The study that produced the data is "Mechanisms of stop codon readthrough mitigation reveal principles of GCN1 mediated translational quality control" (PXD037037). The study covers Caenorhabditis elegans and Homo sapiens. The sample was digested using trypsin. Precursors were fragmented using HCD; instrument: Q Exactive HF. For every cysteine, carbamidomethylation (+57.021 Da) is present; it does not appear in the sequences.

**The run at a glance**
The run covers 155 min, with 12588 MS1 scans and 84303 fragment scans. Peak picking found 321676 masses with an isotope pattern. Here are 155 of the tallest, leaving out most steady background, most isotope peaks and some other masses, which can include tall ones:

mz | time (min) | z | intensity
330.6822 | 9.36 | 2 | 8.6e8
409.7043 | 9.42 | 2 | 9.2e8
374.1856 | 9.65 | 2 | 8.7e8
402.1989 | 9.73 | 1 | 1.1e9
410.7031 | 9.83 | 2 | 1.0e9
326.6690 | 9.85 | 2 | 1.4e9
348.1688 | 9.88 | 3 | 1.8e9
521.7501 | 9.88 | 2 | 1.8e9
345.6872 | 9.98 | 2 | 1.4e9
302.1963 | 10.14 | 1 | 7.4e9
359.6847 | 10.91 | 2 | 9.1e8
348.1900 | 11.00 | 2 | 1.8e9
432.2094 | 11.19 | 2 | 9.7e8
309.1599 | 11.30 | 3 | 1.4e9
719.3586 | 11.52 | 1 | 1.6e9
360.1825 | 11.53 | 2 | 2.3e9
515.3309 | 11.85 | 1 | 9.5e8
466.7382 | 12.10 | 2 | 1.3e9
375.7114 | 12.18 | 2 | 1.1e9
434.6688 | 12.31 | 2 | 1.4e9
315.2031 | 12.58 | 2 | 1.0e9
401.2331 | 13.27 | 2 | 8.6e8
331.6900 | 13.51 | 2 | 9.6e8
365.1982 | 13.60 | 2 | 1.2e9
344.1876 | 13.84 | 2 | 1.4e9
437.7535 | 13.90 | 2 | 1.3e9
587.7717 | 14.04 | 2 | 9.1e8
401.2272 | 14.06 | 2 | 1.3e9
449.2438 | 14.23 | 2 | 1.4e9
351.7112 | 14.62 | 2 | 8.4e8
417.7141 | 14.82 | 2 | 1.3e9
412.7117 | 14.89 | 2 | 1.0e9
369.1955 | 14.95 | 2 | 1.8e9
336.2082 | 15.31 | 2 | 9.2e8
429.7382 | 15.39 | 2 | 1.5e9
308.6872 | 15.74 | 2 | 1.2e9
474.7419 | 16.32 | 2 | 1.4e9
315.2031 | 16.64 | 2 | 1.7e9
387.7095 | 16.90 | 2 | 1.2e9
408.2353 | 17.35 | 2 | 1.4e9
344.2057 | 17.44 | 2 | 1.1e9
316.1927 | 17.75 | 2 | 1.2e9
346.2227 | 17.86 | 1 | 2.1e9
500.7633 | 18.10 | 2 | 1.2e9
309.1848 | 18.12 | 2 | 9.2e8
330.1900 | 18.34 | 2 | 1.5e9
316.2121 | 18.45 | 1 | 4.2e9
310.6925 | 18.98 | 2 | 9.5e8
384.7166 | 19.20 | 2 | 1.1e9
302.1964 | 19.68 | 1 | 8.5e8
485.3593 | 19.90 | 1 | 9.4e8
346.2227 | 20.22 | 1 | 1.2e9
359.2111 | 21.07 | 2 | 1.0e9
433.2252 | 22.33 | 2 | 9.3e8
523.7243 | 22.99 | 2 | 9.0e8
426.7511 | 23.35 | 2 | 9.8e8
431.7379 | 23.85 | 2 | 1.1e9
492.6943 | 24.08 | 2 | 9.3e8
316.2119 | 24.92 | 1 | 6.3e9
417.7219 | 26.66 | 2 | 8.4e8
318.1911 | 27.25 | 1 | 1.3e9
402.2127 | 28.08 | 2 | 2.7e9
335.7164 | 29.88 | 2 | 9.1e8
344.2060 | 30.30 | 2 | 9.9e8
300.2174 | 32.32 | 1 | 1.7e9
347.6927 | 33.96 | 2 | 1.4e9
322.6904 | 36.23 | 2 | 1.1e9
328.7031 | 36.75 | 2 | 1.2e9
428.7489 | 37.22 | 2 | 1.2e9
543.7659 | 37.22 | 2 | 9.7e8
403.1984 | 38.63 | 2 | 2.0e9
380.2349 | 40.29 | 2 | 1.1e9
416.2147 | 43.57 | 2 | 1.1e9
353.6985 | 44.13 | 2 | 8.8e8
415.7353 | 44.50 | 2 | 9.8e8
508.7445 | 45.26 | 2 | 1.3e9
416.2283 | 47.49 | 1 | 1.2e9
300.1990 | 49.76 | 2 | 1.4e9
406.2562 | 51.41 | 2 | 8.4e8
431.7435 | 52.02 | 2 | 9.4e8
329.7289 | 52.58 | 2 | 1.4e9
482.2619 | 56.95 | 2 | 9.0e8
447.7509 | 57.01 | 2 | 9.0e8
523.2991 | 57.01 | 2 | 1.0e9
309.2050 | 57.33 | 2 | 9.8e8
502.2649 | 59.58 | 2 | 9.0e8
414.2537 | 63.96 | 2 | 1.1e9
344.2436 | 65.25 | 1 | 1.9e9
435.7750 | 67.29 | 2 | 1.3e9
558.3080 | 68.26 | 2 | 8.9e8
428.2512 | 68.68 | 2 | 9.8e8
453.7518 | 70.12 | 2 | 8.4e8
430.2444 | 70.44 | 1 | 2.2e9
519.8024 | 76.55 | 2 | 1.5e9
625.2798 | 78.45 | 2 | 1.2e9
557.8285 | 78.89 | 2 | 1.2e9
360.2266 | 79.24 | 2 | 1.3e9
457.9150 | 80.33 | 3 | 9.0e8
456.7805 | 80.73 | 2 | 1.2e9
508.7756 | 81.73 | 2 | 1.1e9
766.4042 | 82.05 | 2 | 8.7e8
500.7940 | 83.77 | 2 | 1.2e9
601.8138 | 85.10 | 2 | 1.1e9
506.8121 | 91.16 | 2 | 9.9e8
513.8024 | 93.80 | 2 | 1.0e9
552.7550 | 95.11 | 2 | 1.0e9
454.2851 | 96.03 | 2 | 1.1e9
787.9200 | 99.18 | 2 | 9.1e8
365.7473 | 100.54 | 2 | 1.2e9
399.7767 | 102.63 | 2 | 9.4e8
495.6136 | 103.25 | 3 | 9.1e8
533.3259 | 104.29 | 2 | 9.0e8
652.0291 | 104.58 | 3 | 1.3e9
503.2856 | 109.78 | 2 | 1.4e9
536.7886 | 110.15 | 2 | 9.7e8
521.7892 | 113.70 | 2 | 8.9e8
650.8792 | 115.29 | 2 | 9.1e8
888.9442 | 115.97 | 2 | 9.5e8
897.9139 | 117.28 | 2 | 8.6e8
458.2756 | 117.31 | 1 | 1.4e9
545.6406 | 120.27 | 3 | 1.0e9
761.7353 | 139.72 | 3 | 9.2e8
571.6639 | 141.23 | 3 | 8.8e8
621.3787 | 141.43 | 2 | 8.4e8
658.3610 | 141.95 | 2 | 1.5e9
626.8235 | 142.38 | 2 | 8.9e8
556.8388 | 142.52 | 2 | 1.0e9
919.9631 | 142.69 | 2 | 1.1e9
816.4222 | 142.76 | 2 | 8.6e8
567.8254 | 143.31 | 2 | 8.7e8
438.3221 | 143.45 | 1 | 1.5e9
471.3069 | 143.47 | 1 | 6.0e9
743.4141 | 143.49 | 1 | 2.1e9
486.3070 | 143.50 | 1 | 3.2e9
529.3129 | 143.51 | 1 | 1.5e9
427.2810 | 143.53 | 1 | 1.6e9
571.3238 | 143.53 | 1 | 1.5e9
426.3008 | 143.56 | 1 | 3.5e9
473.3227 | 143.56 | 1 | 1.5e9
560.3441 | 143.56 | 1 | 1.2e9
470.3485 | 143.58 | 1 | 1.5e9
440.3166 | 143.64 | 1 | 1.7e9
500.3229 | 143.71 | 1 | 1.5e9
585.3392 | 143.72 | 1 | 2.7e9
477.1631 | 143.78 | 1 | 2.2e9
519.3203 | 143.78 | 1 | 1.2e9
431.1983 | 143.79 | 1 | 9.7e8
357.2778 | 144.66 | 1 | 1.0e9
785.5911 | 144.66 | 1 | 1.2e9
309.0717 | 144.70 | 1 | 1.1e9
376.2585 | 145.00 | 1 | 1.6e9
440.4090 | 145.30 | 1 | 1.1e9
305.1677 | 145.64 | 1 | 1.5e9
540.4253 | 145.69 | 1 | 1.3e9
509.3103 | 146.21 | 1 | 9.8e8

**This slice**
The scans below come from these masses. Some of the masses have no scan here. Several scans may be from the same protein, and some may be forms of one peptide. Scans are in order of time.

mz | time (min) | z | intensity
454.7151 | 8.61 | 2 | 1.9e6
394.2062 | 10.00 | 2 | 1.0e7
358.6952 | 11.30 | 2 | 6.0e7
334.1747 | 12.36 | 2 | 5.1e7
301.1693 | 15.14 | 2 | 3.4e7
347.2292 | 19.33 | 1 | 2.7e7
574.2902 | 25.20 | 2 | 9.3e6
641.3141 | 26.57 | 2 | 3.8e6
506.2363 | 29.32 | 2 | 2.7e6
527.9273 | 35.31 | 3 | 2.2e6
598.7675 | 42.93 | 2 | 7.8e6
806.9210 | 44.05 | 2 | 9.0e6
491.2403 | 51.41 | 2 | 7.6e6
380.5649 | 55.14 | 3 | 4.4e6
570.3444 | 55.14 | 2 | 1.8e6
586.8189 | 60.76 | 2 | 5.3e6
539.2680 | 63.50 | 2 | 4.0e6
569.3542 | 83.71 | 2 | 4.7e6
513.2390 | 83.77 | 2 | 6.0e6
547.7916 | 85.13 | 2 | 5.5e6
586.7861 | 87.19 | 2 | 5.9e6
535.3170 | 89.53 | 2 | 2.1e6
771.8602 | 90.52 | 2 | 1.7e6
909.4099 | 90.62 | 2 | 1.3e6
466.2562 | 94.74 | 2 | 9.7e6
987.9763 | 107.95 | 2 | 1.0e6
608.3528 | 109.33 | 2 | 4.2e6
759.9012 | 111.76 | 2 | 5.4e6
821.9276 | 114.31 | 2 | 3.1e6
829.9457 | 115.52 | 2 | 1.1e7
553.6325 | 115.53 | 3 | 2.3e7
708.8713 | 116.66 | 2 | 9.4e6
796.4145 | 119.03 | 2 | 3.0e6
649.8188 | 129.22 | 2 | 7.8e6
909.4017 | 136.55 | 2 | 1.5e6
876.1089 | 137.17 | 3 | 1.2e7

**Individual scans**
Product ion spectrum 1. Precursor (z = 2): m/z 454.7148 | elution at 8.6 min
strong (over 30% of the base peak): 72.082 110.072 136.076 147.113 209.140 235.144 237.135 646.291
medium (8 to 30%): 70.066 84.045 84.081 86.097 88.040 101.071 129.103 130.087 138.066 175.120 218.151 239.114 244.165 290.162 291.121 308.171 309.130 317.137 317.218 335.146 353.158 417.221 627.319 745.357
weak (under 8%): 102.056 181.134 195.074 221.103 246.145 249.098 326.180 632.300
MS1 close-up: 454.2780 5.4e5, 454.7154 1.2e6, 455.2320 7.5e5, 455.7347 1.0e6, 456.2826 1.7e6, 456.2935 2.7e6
Potential peptides:
1) YVNDNQR, very strong, 98%
From: Uncharacterized protein B0464.6 (B0464.6, Q03564)
Fragment assignments: 72.082 is V immonium, 84.045 is Q-NH3 immonium, 88.040 is D immonium, 101.071 is Q immonium, 136.076 is Y immonium, 175.120 is y1, 235.144 is a2, 417.221 is y3, 646.291 is y5, 745.357 is y6

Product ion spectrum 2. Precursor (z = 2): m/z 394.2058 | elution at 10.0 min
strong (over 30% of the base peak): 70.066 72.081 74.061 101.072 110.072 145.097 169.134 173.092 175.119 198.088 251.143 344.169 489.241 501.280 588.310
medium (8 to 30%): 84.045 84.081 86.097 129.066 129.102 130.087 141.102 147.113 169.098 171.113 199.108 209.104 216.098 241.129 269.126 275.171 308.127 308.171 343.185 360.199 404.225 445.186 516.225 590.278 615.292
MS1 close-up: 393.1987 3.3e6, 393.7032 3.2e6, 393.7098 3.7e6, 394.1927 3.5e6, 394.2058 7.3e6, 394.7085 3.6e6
Potential peptides:
1) QSAPASAR, moderate, 65%
2) something else, very weak, 35%
From: G-protein coupled receptors family 1 profile domain-containing protein (gnrr-4, H2KZ99), if the peptide is right
Fragment assignments: 70.066 is P immonium, 84.045 is Q-NH3 immonium, 101.072 is a1, 175.119 is y1, 198.088 is b2-H2O, 216.098 is b2, 251.143 is y5^2+, 269.126 is b3-H2O, 404.225 is y4, 501.280 is y5

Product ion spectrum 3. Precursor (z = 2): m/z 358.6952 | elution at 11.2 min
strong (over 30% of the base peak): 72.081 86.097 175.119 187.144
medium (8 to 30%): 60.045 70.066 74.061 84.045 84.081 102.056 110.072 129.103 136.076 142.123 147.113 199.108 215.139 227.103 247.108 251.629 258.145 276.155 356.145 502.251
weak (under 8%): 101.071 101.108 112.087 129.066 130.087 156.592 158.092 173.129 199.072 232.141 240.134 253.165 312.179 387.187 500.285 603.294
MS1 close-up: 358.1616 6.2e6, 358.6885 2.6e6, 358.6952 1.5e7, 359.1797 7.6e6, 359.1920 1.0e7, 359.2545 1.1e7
Potential peptides: unidentified

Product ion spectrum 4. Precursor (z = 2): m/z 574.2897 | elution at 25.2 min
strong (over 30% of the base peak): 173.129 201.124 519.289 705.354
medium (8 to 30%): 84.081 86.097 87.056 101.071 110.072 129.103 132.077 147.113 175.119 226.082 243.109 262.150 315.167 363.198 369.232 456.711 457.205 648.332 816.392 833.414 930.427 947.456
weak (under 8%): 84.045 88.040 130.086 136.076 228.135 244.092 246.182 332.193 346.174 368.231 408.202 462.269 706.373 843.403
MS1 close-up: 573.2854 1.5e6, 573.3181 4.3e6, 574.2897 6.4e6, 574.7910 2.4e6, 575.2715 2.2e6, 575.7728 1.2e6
Potential peptides:
1) SLNQGEGVTSR, very strong, 99%
From: C-CAP/cofactor C-like domain-containing protein (cas-1, Q95YA9)
Fragment assignments: 84.045 is E-H2O immonium, 86.097 is L/I immonium, 87.056 is N immonium, 101.071 is Q immonium, 173.129 is a2, 175.119 is y1, 201.124 is b2, 226.082 is internal GEG-H2O, 228.135 is internal LN, 243.109 is internal NQ, 244.092 is internal GEG, 262.150 is y2, 315.167 is b3, 346.174 is y3-NH3, 363.198 is y3, 408.202 is y8-H2O^2+, 462.269 is y4, 519.289 is y5, 648.332 is y6, 705.354 is y7, 816.392 is y8-NH3, 833.414 is y8, 930.427 is y9-NH3, 947.456 is y9

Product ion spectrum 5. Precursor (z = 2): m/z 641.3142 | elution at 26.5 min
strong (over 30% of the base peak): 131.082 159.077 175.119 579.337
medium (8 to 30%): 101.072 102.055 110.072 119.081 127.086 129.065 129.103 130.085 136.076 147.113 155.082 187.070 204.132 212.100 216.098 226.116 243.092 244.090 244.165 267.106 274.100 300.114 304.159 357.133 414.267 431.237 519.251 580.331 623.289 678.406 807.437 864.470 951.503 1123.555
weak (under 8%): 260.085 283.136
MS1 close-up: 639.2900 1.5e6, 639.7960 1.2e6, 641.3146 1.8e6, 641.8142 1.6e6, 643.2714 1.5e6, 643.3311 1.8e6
Potential peptides:
1) SAGDSGEVPAHVR, very strong, 99%
From: C-CAP/cofactor C-like domain-containing protein (cas-1, Q95YA9)
Fragment assignments: 101.072 is internal AG-CO, 102.055 is E immonium, 110.072 is H immonium, 129.065 is internal AG, 131.082 is a2, 159.077 is b2, 175.119 is y1, 187.070 is internal GE, 216.098 is b3, 579.337 is y5, 678.406 is y6, 864.470 is y8, 951.503 is y9, 1123.555 is y11

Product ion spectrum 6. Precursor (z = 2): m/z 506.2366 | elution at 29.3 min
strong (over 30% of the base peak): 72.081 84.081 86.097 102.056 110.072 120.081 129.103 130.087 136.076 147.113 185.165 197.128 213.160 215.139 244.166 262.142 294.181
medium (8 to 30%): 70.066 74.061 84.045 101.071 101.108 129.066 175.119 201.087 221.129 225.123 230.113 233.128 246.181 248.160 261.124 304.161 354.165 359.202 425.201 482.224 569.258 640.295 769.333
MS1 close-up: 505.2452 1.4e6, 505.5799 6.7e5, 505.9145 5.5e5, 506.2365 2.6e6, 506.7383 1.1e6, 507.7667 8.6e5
Potential peptides:
1) ELEASGYDK, very strong, 99%
From: Pyruvate kinase (pyk-1, Q7JL40)
Fragment assignments: 84.045 is E-H2O immonium, 84.081 is K-NH3 immonium, 86.097 is L/I immonium, 101.108 is K immonium, 102.056 is a1, 129.103 is y1-H2O, 130.087 is y1-NH3, 136.076 is Y immonium, 147.113 is y1, 215.139 is a2, 225.123 is b2-H2O, 262.142 is y2, 354.165 is b3-H2O, 425.201 is y3, 482.224 is y4, 569.258 is y5, 640.295 is y6, 769.333 is y7

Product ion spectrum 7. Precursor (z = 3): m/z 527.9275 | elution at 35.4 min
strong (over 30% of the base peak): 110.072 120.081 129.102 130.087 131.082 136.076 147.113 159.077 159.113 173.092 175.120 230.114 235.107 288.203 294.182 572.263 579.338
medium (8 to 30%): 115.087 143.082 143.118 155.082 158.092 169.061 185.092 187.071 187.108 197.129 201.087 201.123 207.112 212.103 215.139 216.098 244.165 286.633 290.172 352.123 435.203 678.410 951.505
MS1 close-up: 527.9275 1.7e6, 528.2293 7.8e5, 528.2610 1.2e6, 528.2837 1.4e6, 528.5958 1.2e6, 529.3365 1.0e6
Relative to scan 5, this peptide measures about 300.15 Da heavier. Recurring here: that scan's b2, y1, y5, y6 and y9.
Potential peptides:
1) SAAASAGDSGEVPAHVR, strong, 90%
From: C-CAP/cofactor C-like domain-containing protein (cas-1, Q95YA9)
Fragment assignments: 110.072 is H immonium, 131.082 is a2, 158.092 is y1-NH3, 159.077 is b2, 175.120 is y1, 212.103 is b3-H2O, 216.098 is internal SAG, 230.114 is b3, 290.172 is y5^2+, 579.338 is y5, 678.410 is y6, 951.505 is y9

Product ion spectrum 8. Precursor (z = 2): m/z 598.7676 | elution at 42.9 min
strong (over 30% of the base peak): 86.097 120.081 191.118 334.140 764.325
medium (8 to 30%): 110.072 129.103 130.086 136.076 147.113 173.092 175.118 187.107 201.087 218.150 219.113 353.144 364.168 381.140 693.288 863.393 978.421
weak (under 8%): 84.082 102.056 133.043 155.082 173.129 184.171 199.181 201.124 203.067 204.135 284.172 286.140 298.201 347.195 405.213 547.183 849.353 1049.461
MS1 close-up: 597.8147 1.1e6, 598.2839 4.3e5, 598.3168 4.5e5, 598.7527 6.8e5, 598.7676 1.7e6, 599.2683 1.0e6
Potential peptides:
1) FADVAGCEEAK, very strong, 99%
From: AFG3-like protein spg-7 (spg-7, Q9N3T5)
Fragment assignments: 84.082 is K-NH3 immonium, 102.056 is E immonium, 120.081 is F immonium, 129.103 is y1-H2O, 130.086 is y1-NH3, 133.043 is C(cam) immonium, 147.113 is y1, 173.092 is internal EA-CO, 191.118 is a2, 201.087 is internal EA, 201.124 is y2-NH3, 218.150 is y2, 219.113 is b2, 286.140 is internal ADV, 334.140 is b3, 347.195 is y3, 693.288 is y6, 764.325 is y7, 863.393 is y8, 978.421 is y9, 1049.461 is y10

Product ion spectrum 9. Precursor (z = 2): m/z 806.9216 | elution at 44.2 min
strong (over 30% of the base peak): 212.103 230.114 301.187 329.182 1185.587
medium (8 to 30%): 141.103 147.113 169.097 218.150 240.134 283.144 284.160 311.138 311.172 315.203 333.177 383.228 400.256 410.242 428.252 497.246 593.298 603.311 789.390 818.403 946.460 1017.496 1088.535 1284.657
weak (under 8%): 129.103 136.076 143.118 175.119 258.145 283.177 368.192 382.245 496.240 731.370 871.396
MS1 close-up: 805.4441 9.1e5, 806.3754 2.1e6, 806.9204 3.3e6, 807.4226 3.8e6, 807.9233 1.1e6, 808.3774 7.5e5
Potential peptides:
1) GTAVVPAAGASQGGSSPAK, very strong, 99%
From: C-CAP/cofactor C-like domain-containing protein (cas-1, Q95YA9)
Fragment assignments: 129.103 is y1-H2O, 141.103 is internal PA-CO, 147.113 is y1, 169.097 is internal PA, 212.103 is b3-H2O, 218.150 is y2, 230.114 is b3, 240.134 is internal PAA, 301.187 is a4, 311.172 is b4-H2O, 315.203 is y3, 329.182 is b4, 368.192 is internal PAAGA, 400.256 is a5, 410.242 is b5-H2O, 428.252 is b5, 593.298 is y14^2+, 603.311 is y7, 731.370 is y8, 818.403 is y9, 946.460 is y11, 1017.496 is y12, 1088.535 is y13, 1185.587 is y14, 1284.657 is y15

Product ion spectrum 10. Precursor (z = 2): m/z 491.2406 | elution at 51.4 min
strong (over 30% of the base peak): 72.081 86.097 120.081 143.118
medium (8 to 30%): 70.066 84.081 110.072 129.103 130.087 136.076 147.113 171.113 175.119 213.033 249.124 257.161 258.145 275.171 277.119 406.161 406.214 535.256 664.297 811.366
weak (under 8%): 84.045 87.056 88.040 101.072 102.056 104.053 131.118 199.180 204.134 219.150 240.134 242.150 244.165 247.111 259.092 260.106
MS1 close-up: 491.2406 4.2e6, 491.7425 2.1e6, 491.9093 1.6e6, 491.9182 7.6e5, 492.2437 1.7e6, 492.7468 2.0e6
Potential peptides:
1) AVFEEMQK, very strong, 99%
From: C-CAP/cofactor C-like domain-containing protein (cas-1, Q95YA9)
Fragment assignments: 72.081 is V immonium, 84.045 is E-H2O immonium, 84.081 is K-NH3 immonium, 101.072 is Q immonium, 102.056 is E immonium, 104.053 is M immonium, 120.081 is F immonium, 129.103 is y1-H2O, 130.087 is y1-NH3, 143.118 is a2, 147.113 is y1, 171.113 is b2, 249.124 is internal FE-CO, 257.161 is y2-H2O, 258.145 is y2-NH3, 259.092 is internal EE, 260.106 is internal MQ, 275.171 is y2, 277.119 is internal FE, 406.161 is internal FEE, 406.214 is y3, 535.256 is y4, 664.297 is y5, 811.366 is y6

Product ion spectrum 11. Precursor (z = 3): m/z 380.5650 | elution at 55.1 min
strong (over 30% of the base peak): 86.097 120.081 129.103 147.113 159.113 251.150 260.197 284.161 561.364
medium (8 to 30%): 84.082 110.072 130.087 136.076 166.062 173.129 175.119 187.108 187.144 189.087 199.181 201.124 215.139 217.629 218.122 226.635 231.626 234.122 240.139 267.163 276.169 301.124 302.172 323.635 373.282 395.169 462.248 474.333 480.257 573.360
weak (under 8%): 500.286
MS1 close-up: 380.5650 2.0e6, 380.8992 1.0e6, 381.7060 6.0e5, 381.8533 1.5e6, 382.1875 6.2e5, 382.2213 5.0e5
Potential peptides:
1) IHQTVSTLLK, very strong, 98%
From: Vacuolar protein sorting-associated protein 45 (vps-45, H2KYN0)
Fragment assignments: 84.082 is K-NH3 immonium, 86.097 is L/I immonium, 110.072 is H immonium, 129.103 is y1-H2O, 130.087 is y1-NH3, 147.113 is y1, 159.113 is internal VS-CO, 173.129 is internal TV-CO, 187.108 is internal VS, 187.144 is y3^2+, 189.087 is internal ST, 201.124 is internal TV, 215.139 is internal TL, 231.626 is b4-H2O^2+, 251.150 is b2, 260.197 is y2, 284.161 is internal STL-H2O, 302.172 is internal STL, 373.282 is y3, 462.248 is b4-H2O, 474.333 is y4, 480.257 is b4, 561.364 is y5

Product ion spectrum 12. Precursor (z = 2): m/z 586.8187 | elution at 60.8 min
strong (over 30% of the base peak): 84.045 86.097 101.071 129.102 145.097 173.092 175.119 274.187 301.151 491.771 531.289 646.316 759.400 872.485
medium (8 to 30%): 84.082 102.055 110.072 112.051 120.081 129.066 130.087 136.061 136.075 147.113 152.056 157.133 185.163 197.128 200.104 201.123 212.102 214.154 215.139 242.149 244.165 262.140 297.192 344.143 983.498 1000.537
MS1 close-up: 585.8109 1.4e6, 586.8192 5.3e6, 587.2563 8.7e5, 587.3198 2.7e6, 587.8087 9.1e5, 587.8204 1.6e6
Potential peptides:
1) TAQLIDQEVR, very strong, 99%
From: AFG3-like protein spg-7 (spg-7, Q9N3T5)
Fragment assignments: 84.045 is E-H2O immonium, 86.097 is L/I immonium, 101.071 is Q immonium, 102.055 is E immonium, 145.097 is a2, 173.092 is b2, 175.119 is y1, 200.104 is internal AQ, 214.154 is internal QL-CO, 242.149 is internal QL, 274.187 is y2, 301.151 is b3, 491.771 is y8-H2O^2+, 531.289 is y4, 646.316 is y5, 759.400 is y6, 872.485 is y7, 1000.537 is y8

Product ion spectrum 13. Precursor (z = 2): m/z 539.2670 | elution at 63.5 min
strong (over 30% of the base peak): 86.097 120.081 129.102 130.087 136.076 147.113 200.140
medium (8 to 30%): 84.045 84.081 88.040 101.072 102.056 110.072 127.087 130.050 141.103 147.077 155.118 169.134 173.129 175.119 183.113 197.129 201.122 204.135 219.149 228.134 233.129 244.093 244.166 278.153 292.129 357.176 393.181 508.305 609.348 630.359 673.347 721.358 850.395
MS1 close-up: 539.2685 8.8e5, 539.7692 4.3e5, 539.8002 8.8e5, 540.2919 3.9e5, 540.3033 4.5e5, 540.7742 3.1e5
Potential peptides:
1) NLESIQDMK, very strong, 98%
From: Vacuolar protein sorting-associated protein 45 (vps-45, H2KYN0)
Fragment assignments: 84.045 is E-H2O immonium, 84.081 is K-NH3 immonium, 86.097 is L/I immonium, 88.040 is D immonium, 101.072 is Q immonium, 102.056 is E immonium, 129.102 is y1-H2O, 130.087 is y1-NH3, 147.113 is y1, 200.140 is a2, 228.134 is b2, 278.153 is y2, 357.176 is b3, 393.181 is y3, 721.358 is y6, 850.395 is y7

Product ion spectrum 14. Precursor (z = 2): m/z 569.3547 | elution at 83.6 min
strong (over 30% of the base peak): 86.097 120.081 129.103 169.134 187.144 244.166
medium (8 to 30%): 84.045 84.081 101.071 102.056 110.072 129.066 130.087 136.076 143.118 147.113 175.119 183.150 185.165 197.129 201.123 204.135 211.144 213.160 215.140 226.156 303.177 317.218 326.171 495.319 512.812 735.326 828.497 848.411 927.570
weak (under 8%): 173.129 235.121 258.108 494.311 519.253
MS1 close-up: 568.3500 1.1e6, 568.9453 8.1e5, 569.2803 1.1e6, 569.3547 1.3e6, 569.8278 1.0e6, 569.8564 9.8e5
Potential peptides:
1) IPVAQNVVIGK, very strong, 99%
From: Peptidase A1 domain-containing protein (CELE_F13B6.1, O44481)
Fragment assignments: 84.045 is Q-NH3 immonium, 84.081 is K-NH3 immonium, 86.097 is L/I immonium, 101.071 is Q immonium, 129.103 is y1-H2O, 130.087 is y1-NH3, 147.113 is y1, 183.150 is a2, 204.135 is y2, 211.144 is b2, 317.218 is y3, 512.812 is y10^2+, 828.497 is y8, 927.570 is y9

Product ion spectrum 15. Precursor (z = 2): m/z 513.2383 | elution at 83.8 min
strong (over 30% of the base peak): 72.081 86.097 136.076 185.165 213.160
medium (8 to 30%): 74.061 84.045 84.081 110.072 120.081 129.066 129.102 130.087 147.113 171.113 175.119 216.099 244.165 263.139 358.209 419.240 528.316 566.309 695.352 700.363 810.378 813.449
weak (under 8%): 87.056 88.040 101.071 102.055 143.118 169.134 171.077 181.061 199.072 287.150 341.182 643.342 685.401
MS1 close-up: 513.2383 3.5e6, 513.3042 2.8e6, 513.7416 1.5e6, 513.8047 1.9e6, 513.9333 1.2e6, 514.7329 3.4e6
Potential peptides:
1) TNDEFRPF, very strong, 99%
From: Protein RER1 homolog (rer-1, P52879)
Fragment assignments: 74.061 is a1, 84.045 is E-H2O immonium, 87.056 is N immonium, 88.040 is D immonium, 102.055 is E immonium, 120.081 is F immonium, 199.072 is b2-NH3, 216.099 is b2, 263.139 is y2, 419.240 is y3, 566.309 is y4, 695.352 is y5, 810.378 is y6

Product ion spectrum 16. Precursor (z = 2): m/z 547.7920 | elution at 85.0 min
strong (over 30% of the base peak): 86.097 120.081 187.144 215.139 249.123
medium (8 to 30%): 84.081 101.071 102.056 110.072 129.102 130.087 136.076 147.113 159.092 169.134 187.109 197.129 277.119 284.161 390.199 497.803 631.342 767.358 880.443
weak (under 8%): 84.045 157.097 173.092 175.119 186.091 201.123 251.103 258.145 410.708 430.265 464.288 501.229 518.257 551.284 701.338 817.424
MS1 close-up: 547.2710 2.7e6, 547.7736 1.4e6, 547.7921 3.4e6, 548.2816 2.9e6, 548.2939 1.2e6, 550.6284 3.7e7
Potential peptides:
1) TLISEFQEK, very strong, 99%
From: Vacuolar protein sorting-associated protein 45 (vps-45, H2KYN0)
Fragment assignments: 84.045 is E-H2O immonium, 84.081 is K-NH3 immonium, 86.097 is L/I immonium, 101.071 is Q immonium, 102.056 is E immonium, 120.081 is F immonium, 129.102 is y1-H2O, 130.087 is y1-NH3, 147.113 is y1, 187.144 is a2, 197.129 is b2-H2O, 201.123 is internal IS, 215.139 is b2, 258.145 is y2-H2O, 551.284 is y4, 767.358 is y6, 880.443 is y7
Further peaks fit a co-eluting peptide: FEWLQNEK/2 at m/z 547.27, with 277.119 is b2, 390.199 is y3, 518.257 is y4, 631.342 is y5, 817.424 is y6

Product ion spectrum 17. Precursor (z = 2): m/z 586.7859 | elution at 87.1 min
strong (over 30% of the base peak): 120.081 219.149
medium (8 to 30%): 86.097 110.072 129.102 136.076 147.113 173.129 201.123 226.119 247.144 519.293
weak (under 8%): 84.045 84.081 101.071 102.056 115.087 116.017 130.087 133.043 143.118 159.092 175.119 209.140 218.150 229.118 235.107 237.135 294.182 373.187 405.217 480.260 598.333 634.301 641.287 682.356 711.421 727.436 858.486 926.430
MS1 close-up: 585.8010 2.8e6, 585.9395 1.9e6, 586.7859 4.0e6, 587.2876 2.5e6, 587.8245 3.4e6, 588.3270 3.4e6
Potential peptides:
1) FVEDYPQFK, very strong, 99%
From: Vacuolar protein sorting-associated protein 45 (vps-45, H2KYN0)
Fragment assignments: 84.045 is E-H2O immonium, 84.081 is K-NH3 immonium, 101.071 is Q immonium, 102.056 is E immonium, 120.081 is F immonium, 129.102 is y1-H2O, 130.087 is y1-NH3, 136.076 is Y immonium, 147.113 is y1, 201.123 is internal VE-CO, 219.149 is a2, 226.119 is internal PQ, 229.118 is internal VE, 247.144 is b2, 294.182 is y2, 373.187 is internal PQF, 405.217 is y3-NH3, 519.293 is y4, 682.356 is y5, 926.430 is y7

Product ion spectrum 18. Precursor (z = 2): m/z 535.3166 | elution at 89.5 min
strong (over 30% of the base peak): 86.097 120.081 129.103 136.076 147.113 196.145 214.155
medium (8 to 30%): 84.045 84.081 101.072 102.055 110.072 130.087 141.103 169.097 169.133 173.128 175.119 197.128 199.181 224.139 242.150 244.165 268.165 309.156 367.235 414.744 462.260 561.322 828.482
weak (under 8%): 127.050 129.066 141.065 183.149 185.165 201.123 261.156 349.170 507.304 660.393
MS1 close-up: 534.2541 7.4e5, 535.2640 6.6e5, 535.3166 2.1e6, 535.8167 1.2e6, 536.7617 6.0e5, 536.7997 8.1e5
Potential peptides:
1) QLPAVVLSDK, very strong, 99%
From: Helicase ATP-binding domain-containing protein (CELE_Y106G6D.5, A0A0K2WNK1)
Fragment assignments: 84.045 is Q-NH3 immonium, 84.081 is K-NH3 immonium, 86.097 is L/I immonium, 101.072 is a1, 129.103 is y1-H2O, 130.087 is y1-NH3, 141.103 is internal PA-CO, 147.113 is y1, 169.097 is internal PA, 173.128 is internal LS-CO, 201.123 is internal LS, 214.155 is a2, 224.139 is b2-H2O, 242.150 is b2, 268.165 is internal PAV, 349.170 is y3, 367.235 is internal PAVV, 414.744 is y8^2+, 462.260 is y4, 561.322 is y5, 660.393 is y6, 828.482 is y8

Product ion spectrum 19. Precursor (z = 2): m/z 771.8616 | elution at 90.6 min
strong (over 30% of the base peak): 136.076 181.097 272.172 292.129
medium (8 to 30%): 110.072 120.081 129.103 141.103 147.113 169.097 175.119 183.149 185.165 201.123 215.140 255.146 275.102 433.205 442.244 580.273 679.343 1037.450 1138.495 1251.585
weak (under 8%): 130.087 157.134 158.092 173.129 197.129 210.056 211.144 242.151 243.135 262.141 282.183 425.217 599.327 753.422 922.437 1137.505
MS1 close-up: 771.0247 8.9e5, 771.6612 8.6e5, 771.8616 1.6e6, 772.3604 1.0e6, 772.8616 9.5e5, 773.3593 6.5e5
Potential peptides:
1) YQLTDDQVFGNDK, very strong, 99%
From: Chitobiosyldiphosphodolichol beta-mannosyltransferase (algn-1, Q22797)
Fragment assignments: 120.081 is F immonium, 129.103 is y1-H2O, 130.087 is y1-NH3, 136.076 is Y immonium, 147.113 is y1, 197.129 is internal LT-H2O, 215.140 is internal LT, 242.151 is internal QL, 262.141 is y2, 275.102 is b2-NH3, 292.129 is b2, 433.205 is y4, 580.273 is y5, 679.343 is y6, 922.437 is y8, 1037.450 is y9, 1138.495 is y10, 1251.585 is y11

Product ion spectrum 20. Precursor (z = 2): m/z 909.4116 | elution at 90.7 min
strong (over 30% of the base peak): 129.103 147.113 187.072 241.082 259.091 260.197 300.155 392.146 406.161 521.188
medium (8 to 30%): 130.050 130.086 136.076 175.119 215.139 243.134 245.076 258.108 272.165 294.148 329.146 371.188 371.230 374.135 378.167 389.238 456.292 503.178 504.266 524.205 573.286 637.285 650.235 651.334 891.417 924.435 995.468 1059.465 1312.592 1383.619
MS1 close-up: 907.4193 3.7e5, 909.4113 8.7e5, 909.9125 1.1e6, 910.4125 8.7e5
Potential peptides:
1) GEIAASTEATSYLDDM(ox)K, very strong, 99%
From: Major facilitator superfamily (MFS) profile domain-containing protein (spin-1, O01927)
Fragment assignments: 129.103 is y1-H2O, 130.086 is y1-NH3, 136.076 is Y immonium, 147.113 is y1, 187.072 is b2, 294.148 is y2, 300.155 is b3, 371.188 is b4, 392.146 is y3-NH3, 524.205 is y4, 573.286 is y5-CH4SO, 637.285 is y5, 924.435 is y8-CH4SO, 995.468 is y9-CH4SO, 1059.465 is y9, 1312.592 is y12-CH4SO, 1383.619 is y13-CH4SO

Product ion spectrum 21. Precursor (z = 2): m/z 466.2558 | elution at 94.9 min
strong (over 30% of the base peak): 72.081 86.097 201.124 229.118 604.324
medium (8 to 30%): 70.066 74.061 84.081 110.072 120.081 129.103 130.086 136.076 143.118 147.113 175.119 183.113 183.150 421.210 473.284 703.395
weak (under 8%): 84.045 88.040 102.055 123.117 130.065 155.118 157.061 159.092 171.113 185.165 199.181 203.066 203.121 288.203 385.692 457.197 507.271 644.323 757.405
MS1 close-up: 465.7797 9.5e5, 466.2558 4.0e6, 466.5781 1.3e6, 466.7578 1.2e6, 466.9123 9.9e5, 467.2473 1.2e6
Potential peptides:
1) DLVMNALR, very strong, 99%
From: AFG3-like protein spg-7 (spg-7, Q9N3T5)
Fragment assignments: 72.081 is V immonium, 86.097 is L/I immonium, 88.040 is a1, 175.119 is y1, 201.124 is a2, 229.118 is b2, 288.203 is y2, 473.284 is y4, 604.324 is y5, 703.395 is y6

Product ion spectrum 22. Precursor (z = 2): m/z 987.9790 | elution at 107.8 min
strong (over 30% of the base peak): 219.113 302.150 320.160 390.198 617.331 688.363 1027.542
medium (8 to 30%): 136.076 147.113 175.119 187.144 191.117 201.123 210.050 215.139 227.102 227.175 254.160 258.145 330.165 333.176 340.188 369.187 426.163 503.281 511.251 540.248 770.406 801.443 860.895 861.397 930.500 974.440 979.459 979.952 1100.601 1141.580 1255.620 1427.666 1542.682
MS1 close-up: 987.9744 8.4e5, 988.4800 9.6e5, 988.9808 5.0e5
Potential peptides:
1) FATLDGDNNPEIANIGGEK, very strong, 99%
From: ILEI/PANDER domain-containing protein (famp-1, Q688B0)
Fragment assignments: 147.113 is y1, 187.144 is internal TL-CO, 191.117 is a2, 215.139 is internal TL, 219.113 is b2, 227.102 is internal PE, 258.145 is y2-H2O, 302.150 is b3-H2O, 320.160 is b3, 330.165 is internal TLD, 333.176 is y3, 340.188 is internal PEI, 390.198 is y4, 503.281 is y5, 617.331 is y6, 688.363 is y7, 801.443 is y8, 930.500 is y9, 979.459 is p-NH3^2+, 1027.542 is y10, 1141.580 is y11, 1255.620 is y12, 1427.666 is y14, 1542.682 is y15

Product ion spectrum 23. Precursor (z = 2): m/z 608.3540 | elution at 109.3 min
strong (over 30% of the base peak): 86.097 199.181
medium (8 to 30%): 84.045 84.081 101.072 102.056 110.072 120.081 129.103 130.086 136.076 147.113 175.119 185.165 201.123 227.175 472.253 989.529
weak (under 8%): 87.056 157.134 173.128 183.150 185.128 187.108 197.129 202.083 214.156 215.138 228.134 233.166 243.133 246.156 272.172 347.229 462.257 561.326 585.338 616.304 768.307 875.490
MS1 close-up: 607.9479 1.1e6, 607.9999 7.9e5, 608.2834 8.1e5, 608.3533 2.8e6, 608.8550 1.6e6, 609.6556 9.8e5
Potential peptides:
1) LLNSNLVDSLK, very strong, 99%
From: glucuronosyltransferase (ugt-57, Q19082)
Fragment assignments: 84.081 is K-NH3 immonium, 86.097 is L/I immonium, 87.056 is N immonium, 129.103 is y1-H2O, 130.086 is y1-NH3, 147.113 is y1, 173.128 is internal SL-CO, 199.181 is a2, 201.123 is internal SL, 202.083 is internal NS, 227.175 is b2, 228.134 is internal LN, 347.229 is y3, 462.257 is y4, 561.326 is y5, 875.490 is y8, 989.529 is y9

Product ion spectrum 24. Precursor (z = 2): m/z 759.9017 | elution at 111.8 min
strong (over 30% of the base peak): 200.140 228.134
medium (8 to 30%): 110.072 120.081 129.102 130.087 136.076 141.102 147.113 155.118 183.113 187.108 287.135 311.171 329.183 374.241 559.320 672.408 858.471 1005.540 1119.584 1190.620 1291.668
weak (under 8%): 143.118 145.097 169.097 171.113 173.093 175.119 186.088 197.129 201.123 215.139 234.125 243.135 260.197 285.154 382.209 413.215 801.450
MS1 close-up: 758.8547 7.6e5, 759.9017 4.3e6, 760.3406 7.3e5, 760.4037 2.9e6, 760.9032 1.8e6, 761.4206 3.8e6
Potential peptides:
1) NITANFGEIGQNIK, very strong, 99%
From: Vacuolar protein sorting-associated protein 45 (vps-45, H2KYN0)
Fragment assignments: 120.081 is F immonium, 129.102 is y1-H2O, 130.087 is y1-NH3, 143.118 is internal IG-CO, 145.097 is internal TA-CO, 147.113 is y1, 171.113 is internal IG, 173.093 is internal TA, 186.088 is internal AN, 197.129 is internal IT-H2O, 200.140 is a2, 215.139 is internal IT, 228.134 is b2, 243.135 is internal EI, 260.197 is y2, 287.135 is internal TAN, 311.171 is b3-H2O, 329.183 is b3, 374.241 is y3, 382.209 is b4-H2O, 413.215 is internal IGQN, 559.320 is y5, 672.408 is y6, 801.450 is y7, 858.471 is y8, 1005.540 is y9, 1119.584 is y10, 1190.620 is y11, 1291.668 is y12

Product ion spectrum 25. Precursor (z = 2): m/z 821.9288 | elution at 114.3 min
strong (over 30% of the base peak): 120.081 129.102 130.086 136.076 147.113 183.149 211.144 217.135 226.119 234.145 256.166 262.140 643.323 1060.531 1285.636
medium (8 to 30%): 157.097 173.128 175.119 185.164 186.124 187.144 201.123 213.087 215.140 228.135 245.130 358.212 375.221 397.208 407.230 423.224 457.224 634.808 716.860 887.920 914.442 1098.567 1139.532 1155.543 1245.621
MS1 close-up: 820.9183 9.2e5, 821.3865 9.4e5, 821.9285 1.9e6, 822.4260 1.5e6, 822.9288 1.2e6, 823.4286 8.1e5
Potential peptides:
1) IPFPQSADNANLLDK, very strong, 99%
From: Dynein heavy chain 7, axonemal (CELE_W05H9.2, Q23178)
Fragment assignments: 120.081 is F immonium, 129.102 is y1-H2O, 130.086 is y1-NH3, 147.113 is y1, 183.149 is a2, 211.144 is b2, 217.135 is internal PF-CO, 226.119 is internal PQ, 228.135 is internal NL, 245.130 is internal PF, 262.140 is y2, 358.212 is b3, 375.221 is y3, 634.808 is y12-NH3^2+, 643.323 is y12^2+, 716.860 is y13^2+, 1060.531 is y10, 1155.543 is b11, 1285.636 is y12

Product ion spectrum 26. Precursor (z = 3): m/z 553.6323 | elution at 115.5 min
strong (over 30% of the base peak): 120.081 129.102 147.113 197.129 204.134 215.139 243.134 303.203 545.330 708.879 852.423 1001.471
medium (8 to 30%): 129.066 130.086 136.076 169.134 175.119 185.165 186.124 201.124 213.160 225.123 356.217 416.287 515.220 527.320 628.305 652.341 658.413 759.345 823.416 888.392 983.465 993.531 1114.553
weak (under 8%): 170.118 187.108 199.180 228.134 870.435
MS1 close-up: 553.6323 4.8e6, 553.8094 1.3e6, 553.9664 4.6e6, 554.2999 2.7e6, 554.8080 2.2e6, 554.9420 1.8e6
Potential peptides:
1) EILNREDMIELVGK, very strong, 99%
From: AFG3-like protein spg-7 (spg-7, Q9N3T5)
Fragment assignments: 129.102 is y1-H2O, 130.086 is y1-NH3, 147.113 is y1, 185.165 is internal LV-CO, 186.124 is y2-H2O, 187.108 is y2-NH3, 204.134 is y2, 213.160 is internal LV, 215.139 is a2, 225.123 is b2-H2O, 228.134 is internal LN, 243.134 is b2, 303.203 is y3, 356.217 is b3, 416.287 is y4, 515.220 is internal NRED, 527.320 is y5-H2O, 545.330 is y5, 652.341 is y11^2+, 658.413 is y6, 708.879 is y12^2+, 852.423 is b7-H2O, 870.435 is b7, 983.465 is b8-H2O, 1001.471 is b8, 1114.553 is b9

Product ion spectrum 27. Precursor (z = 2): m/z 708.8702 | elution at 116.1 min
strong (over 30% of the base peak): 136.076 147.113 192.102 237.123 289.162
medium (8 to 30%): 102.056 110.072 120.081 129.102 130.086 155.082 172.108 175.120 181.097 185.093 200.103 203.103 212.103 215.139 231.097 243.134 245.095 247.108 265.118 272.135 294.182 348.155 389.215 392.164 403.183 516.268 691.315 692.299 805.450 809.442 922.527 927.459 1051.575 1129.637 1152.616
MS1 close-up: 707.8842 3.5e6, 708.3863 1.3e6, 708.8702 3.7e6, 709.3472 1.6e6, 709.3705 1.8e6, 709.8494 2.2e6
Potential peptides: unidentified

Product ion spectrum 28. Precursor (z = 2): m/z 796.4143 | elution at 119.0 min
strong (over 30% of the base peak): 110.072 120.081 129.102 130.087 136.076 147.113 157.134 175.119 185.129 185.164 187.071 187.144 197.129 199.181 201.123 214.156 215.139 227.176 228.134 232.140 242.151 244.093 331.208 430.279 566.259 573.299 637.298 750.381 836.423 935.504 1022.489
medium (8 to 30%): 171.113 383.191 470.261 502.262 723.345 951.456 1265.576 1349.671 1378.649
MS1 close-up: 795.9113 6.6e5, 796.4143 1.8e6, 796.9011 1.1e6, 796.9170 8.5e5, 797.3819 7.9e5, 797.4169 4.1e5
Potential peptides:
1) LIQDMIQLAGSQM(ox)K, strong, 90%
From: Vacuolar protein sorting-associated protein 45 (vps-45, H2KYN0)
Fragment assignments: 129.102 is y1-H2O, 130.087 is y1-NH3, 147.113 is y1, 199.181 is a2, 227.176 is b2, 242.151 is internal LAG, 470.261 is b4, 502.262 is y5-CH4SO, 566.259 is y5, 573.299 is y6-CH4SO, 637.298 is y6, 750.381 is y7

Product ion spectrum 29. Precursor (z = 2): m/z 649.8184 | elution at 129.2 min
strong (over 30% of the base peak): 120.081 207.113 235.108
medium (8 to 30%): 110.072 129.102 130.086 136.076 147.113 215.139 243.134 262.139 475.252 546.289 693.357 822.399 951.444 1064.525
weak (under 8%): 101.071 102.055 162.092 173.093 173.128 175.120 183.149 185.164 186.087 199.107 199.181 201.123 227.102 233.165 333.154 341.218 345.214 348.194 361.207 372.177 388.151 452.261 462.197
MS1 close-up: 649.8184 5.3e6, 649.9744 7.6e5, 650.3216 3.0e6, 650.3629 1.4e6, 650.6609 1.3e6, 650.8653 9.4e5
Potential peptides:
1) SFLEEFANVDK, very strong, 99%
From: Vacuolar protein sorting-associated protein 45 (vps-45, H2KYN0)
Fragment assignments: 102.055 is E immonium, 120.081 is F immonium, 129.102 is y1-H2O, 130.086 is y1-NH3, 147.113 is y1, 186.087 is internal AN, 207.113 is a2, 215.139 is internal LE-CO, 235.108 is b2, 243.134 is internal LE, 262.139 is y2, 333.154 is internal FAN, 348.194 is b3, 361.207 is y3, 372.177 is internal LEE, 462.197 is internal EFAN, 475.252 is y4, 546.289 is y5, 693.357 is y6, 822.399 is y7, 951.444 is y8, 1064.525 is y9

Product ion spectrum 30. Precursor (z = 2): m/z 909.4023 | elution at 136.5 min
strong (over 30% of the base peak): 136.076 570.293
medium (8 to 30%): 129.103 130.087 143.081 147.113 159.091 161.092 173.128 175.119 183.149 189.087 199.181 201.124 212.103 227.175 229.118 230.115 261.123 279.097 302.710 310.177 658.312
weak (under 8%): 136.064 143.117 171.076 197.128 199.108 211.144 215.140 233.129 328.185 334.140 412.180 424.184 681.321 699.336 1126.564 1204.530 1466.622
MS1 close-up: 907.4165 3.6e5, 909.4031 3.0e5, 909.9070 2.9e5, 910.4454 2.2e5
Potential peptides:
1) STYDFDNYLEPYYK, very strong, 99%
From: glucuronosyltransferase (ugt-57, Q19082)
Fragment assignments: 129.103 is y1-H2O, 130.087 is y1-NH3, 136.076 is Y immonium, 147.113 is y1, 161.092 is a2, 171.076 is b2-H2O, 189.087 is b2, 233.129 is internal PY-CO, 261.123 is internal PY, 279.097 is internal YD, 310.177 is y2, 334.140 is b3-H2O, 424.184 is internal PYY, 570.293 is y4, 681.321 is y5-H2O, 699.336 is y5, 1204.530 is y9, 1466.622 is y11

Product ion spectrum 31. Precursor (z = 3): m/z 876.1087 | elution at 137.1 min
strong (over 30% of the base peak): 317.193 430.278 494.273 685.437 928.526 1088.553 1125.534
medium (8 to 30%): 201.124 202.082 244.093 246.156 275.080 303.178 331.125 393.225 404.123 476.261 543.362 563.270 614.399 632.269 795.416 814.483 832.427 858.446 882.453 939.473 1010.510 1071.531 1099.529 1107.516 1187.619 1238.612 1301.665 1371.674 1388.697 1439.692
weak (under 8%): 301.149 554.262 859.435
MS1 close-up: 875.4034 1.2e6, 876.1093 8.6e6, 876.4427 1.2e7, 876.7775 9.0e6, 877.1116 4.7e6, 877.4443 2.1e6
Potential peptides:
1) LAAHTPGFSGADISNVCNEAALIAAR, very strong, 99%
From: AFG3-like protein spg-7 (spg-7, Q9N3T5)
Fragment assignments: 201.124 is internal IS, 202.082 is internal SN, 244.093 is internal NE, 246.156 is y2, 275.080 is internal CN, 301.149 is internal SNV, 317.193 is y3, 331.125 is internal SGAD, 393.225 is b4, 404.123 is internal CNE, 430.278 is y4, 476.261 is b5-H2O, 494.273 is b5, 543.362 is y5, 554.262 is b12-H2O^2+, 563.270 is b12^2+, 614.399 is y6, 685.437 is y7, 795.416 is b8, 814.483 is y8, 882.453 is b9, 928.526 is y9, 939.473 is b10, 1010.510 is b11, 1071.531 is y10-NH3, 1088.553 is y10, 1107.516 is b12-H2O, 1125.534 is b12, 1187.619 is y11, 1238.612 is b13, 1301.665 is y12, 1371.674 is y13-NH3, 1388.697 is y13, 1439.692 is b15

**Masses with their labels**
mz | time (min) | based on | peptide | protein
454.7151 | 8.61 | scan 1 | YVNDNQR | B0464.6
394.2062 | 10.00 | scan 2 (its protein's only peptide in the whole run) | QSAPASAR (uncertain) | gnrr-4, if the peptide is right (rests on one peptide)
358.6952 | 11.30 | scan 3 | not assigned | -
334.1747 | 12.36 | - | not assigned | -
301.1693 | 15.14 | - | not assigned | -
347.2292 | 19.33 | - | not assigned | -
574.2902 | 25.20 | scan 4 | SLNQGEGVTSR | cas-1
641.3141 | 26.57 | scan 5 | SAGDSGEVPAHVR | cas-1
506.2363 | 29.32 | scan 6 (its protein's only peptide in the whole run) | ELEASGYDK | pyk-1 (rests on one peptide)
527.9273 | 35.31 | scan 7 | SAAASAGDSGEVPAHVR | cas-1
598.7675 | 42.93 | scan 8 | FADVAGCEEAK | spg-7
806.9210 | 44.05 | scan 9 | GTAVVPAAGASQGGSSPAK | cas-1
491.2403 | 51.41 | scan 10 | AVFEEMQK | cas-1
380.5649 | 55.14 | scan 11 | IHQTVSTLLK | vps-45
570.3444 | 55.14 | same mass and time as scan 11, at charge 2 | IHQTVSTLLK | vps-45
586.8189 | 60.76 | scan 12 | TAQLIDQEVR | spg-7
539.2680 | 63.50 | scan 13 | NLESIQDMK | vps-45
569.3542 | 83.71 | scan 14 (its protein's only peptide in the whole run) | IPVAQNVVIGK | Peptidase A1 domain-containing protein (O44481) (rests on one peptide)
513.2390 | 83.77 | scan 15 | TNDEFRPF | rer-1
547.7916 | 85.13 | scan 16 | TLISEFQEK | vps-45
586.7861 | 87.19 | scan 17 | FVEDYPQFK | vps-45
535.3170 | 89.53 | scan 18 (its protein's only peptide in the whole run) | QLPAVVLSDK | Helicase ATP-binding domain-containing protein (A0A0K2WNK1) (rests on one peptide)
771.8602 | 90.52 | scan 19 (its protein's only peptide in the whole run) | YQLTDDQVFGNDK | algn-1 (rests on one peptide)
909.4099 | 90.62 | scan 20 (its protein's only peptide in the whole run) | GEIAASTEATSYLDDM(ox)K | spin-1 (rests on one peptide)
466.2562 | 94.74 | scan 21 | DLVMNALR | spg-7
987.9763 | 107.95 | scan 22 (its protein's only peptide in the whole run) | FATLDGDNNPEIANIGGEK | famp-1 (rests on one peptide)
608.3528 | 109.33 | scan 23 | LLNSNLVDSLK | ugt-57
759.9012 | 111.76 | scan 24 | NITANFGEIGQNIK | vps-45
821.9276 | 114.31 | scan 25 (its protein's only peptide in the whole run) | IPFPQSADNANLLDK | Dynein heavy chain 7, axonemal (Q23178) (rests on one peptide)
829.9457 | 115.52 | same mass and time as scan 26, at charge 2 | EILNREDMIELVGK | spg-7
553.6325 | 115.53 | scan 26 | EILNREDMIELVGK | spg-7
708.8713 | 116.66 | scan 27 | not assigned | -
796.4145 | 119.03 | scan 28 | LIQDMIQLAGSQM(ox)K | vps-45
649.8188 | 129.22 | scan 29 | SFLEEFANVDK | vps-45
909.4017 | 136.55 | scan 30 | STYDFDNYLEPYYK | ugt-57
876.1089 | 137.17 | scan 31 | LAAHTPGFSGADISNVCNEAALIAAR | spg-7

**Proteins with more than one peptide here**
- Scans 4, 5, 7, 9 and 10: 5 peptides of C-CAP/cofactor C-like domain-containing protein (cas-1, Q95YA9). These scans cover residues 741-757, 900-907, 984-994 and 1012-1030 of its 1195 residues.
- Scans 8, 12, 21, 26 and 31: 5 peptides of AFG3-like protein spg-7 (spg-7, Q9N3T5). These scans cover residues 292-302, 494-519, 678-695 and 719-732 of its 782 residues.
- Scans 11, 13, 16, 17, 24, 28 and 29: 7 peptides of Vacuolar protein sorting-associated protein 45 (vps-45, H2KYN0). These scans cover residues 10-23, 267-289, 295-303, 305-313, 408-417 and 531-541 of its 547 residues.
- Scans 23 and 30: 2 peptides of glucuronosyltransferase (ugt-57, Q19082). These scans cover residues 98-111 and 120-130 of its 558 residues.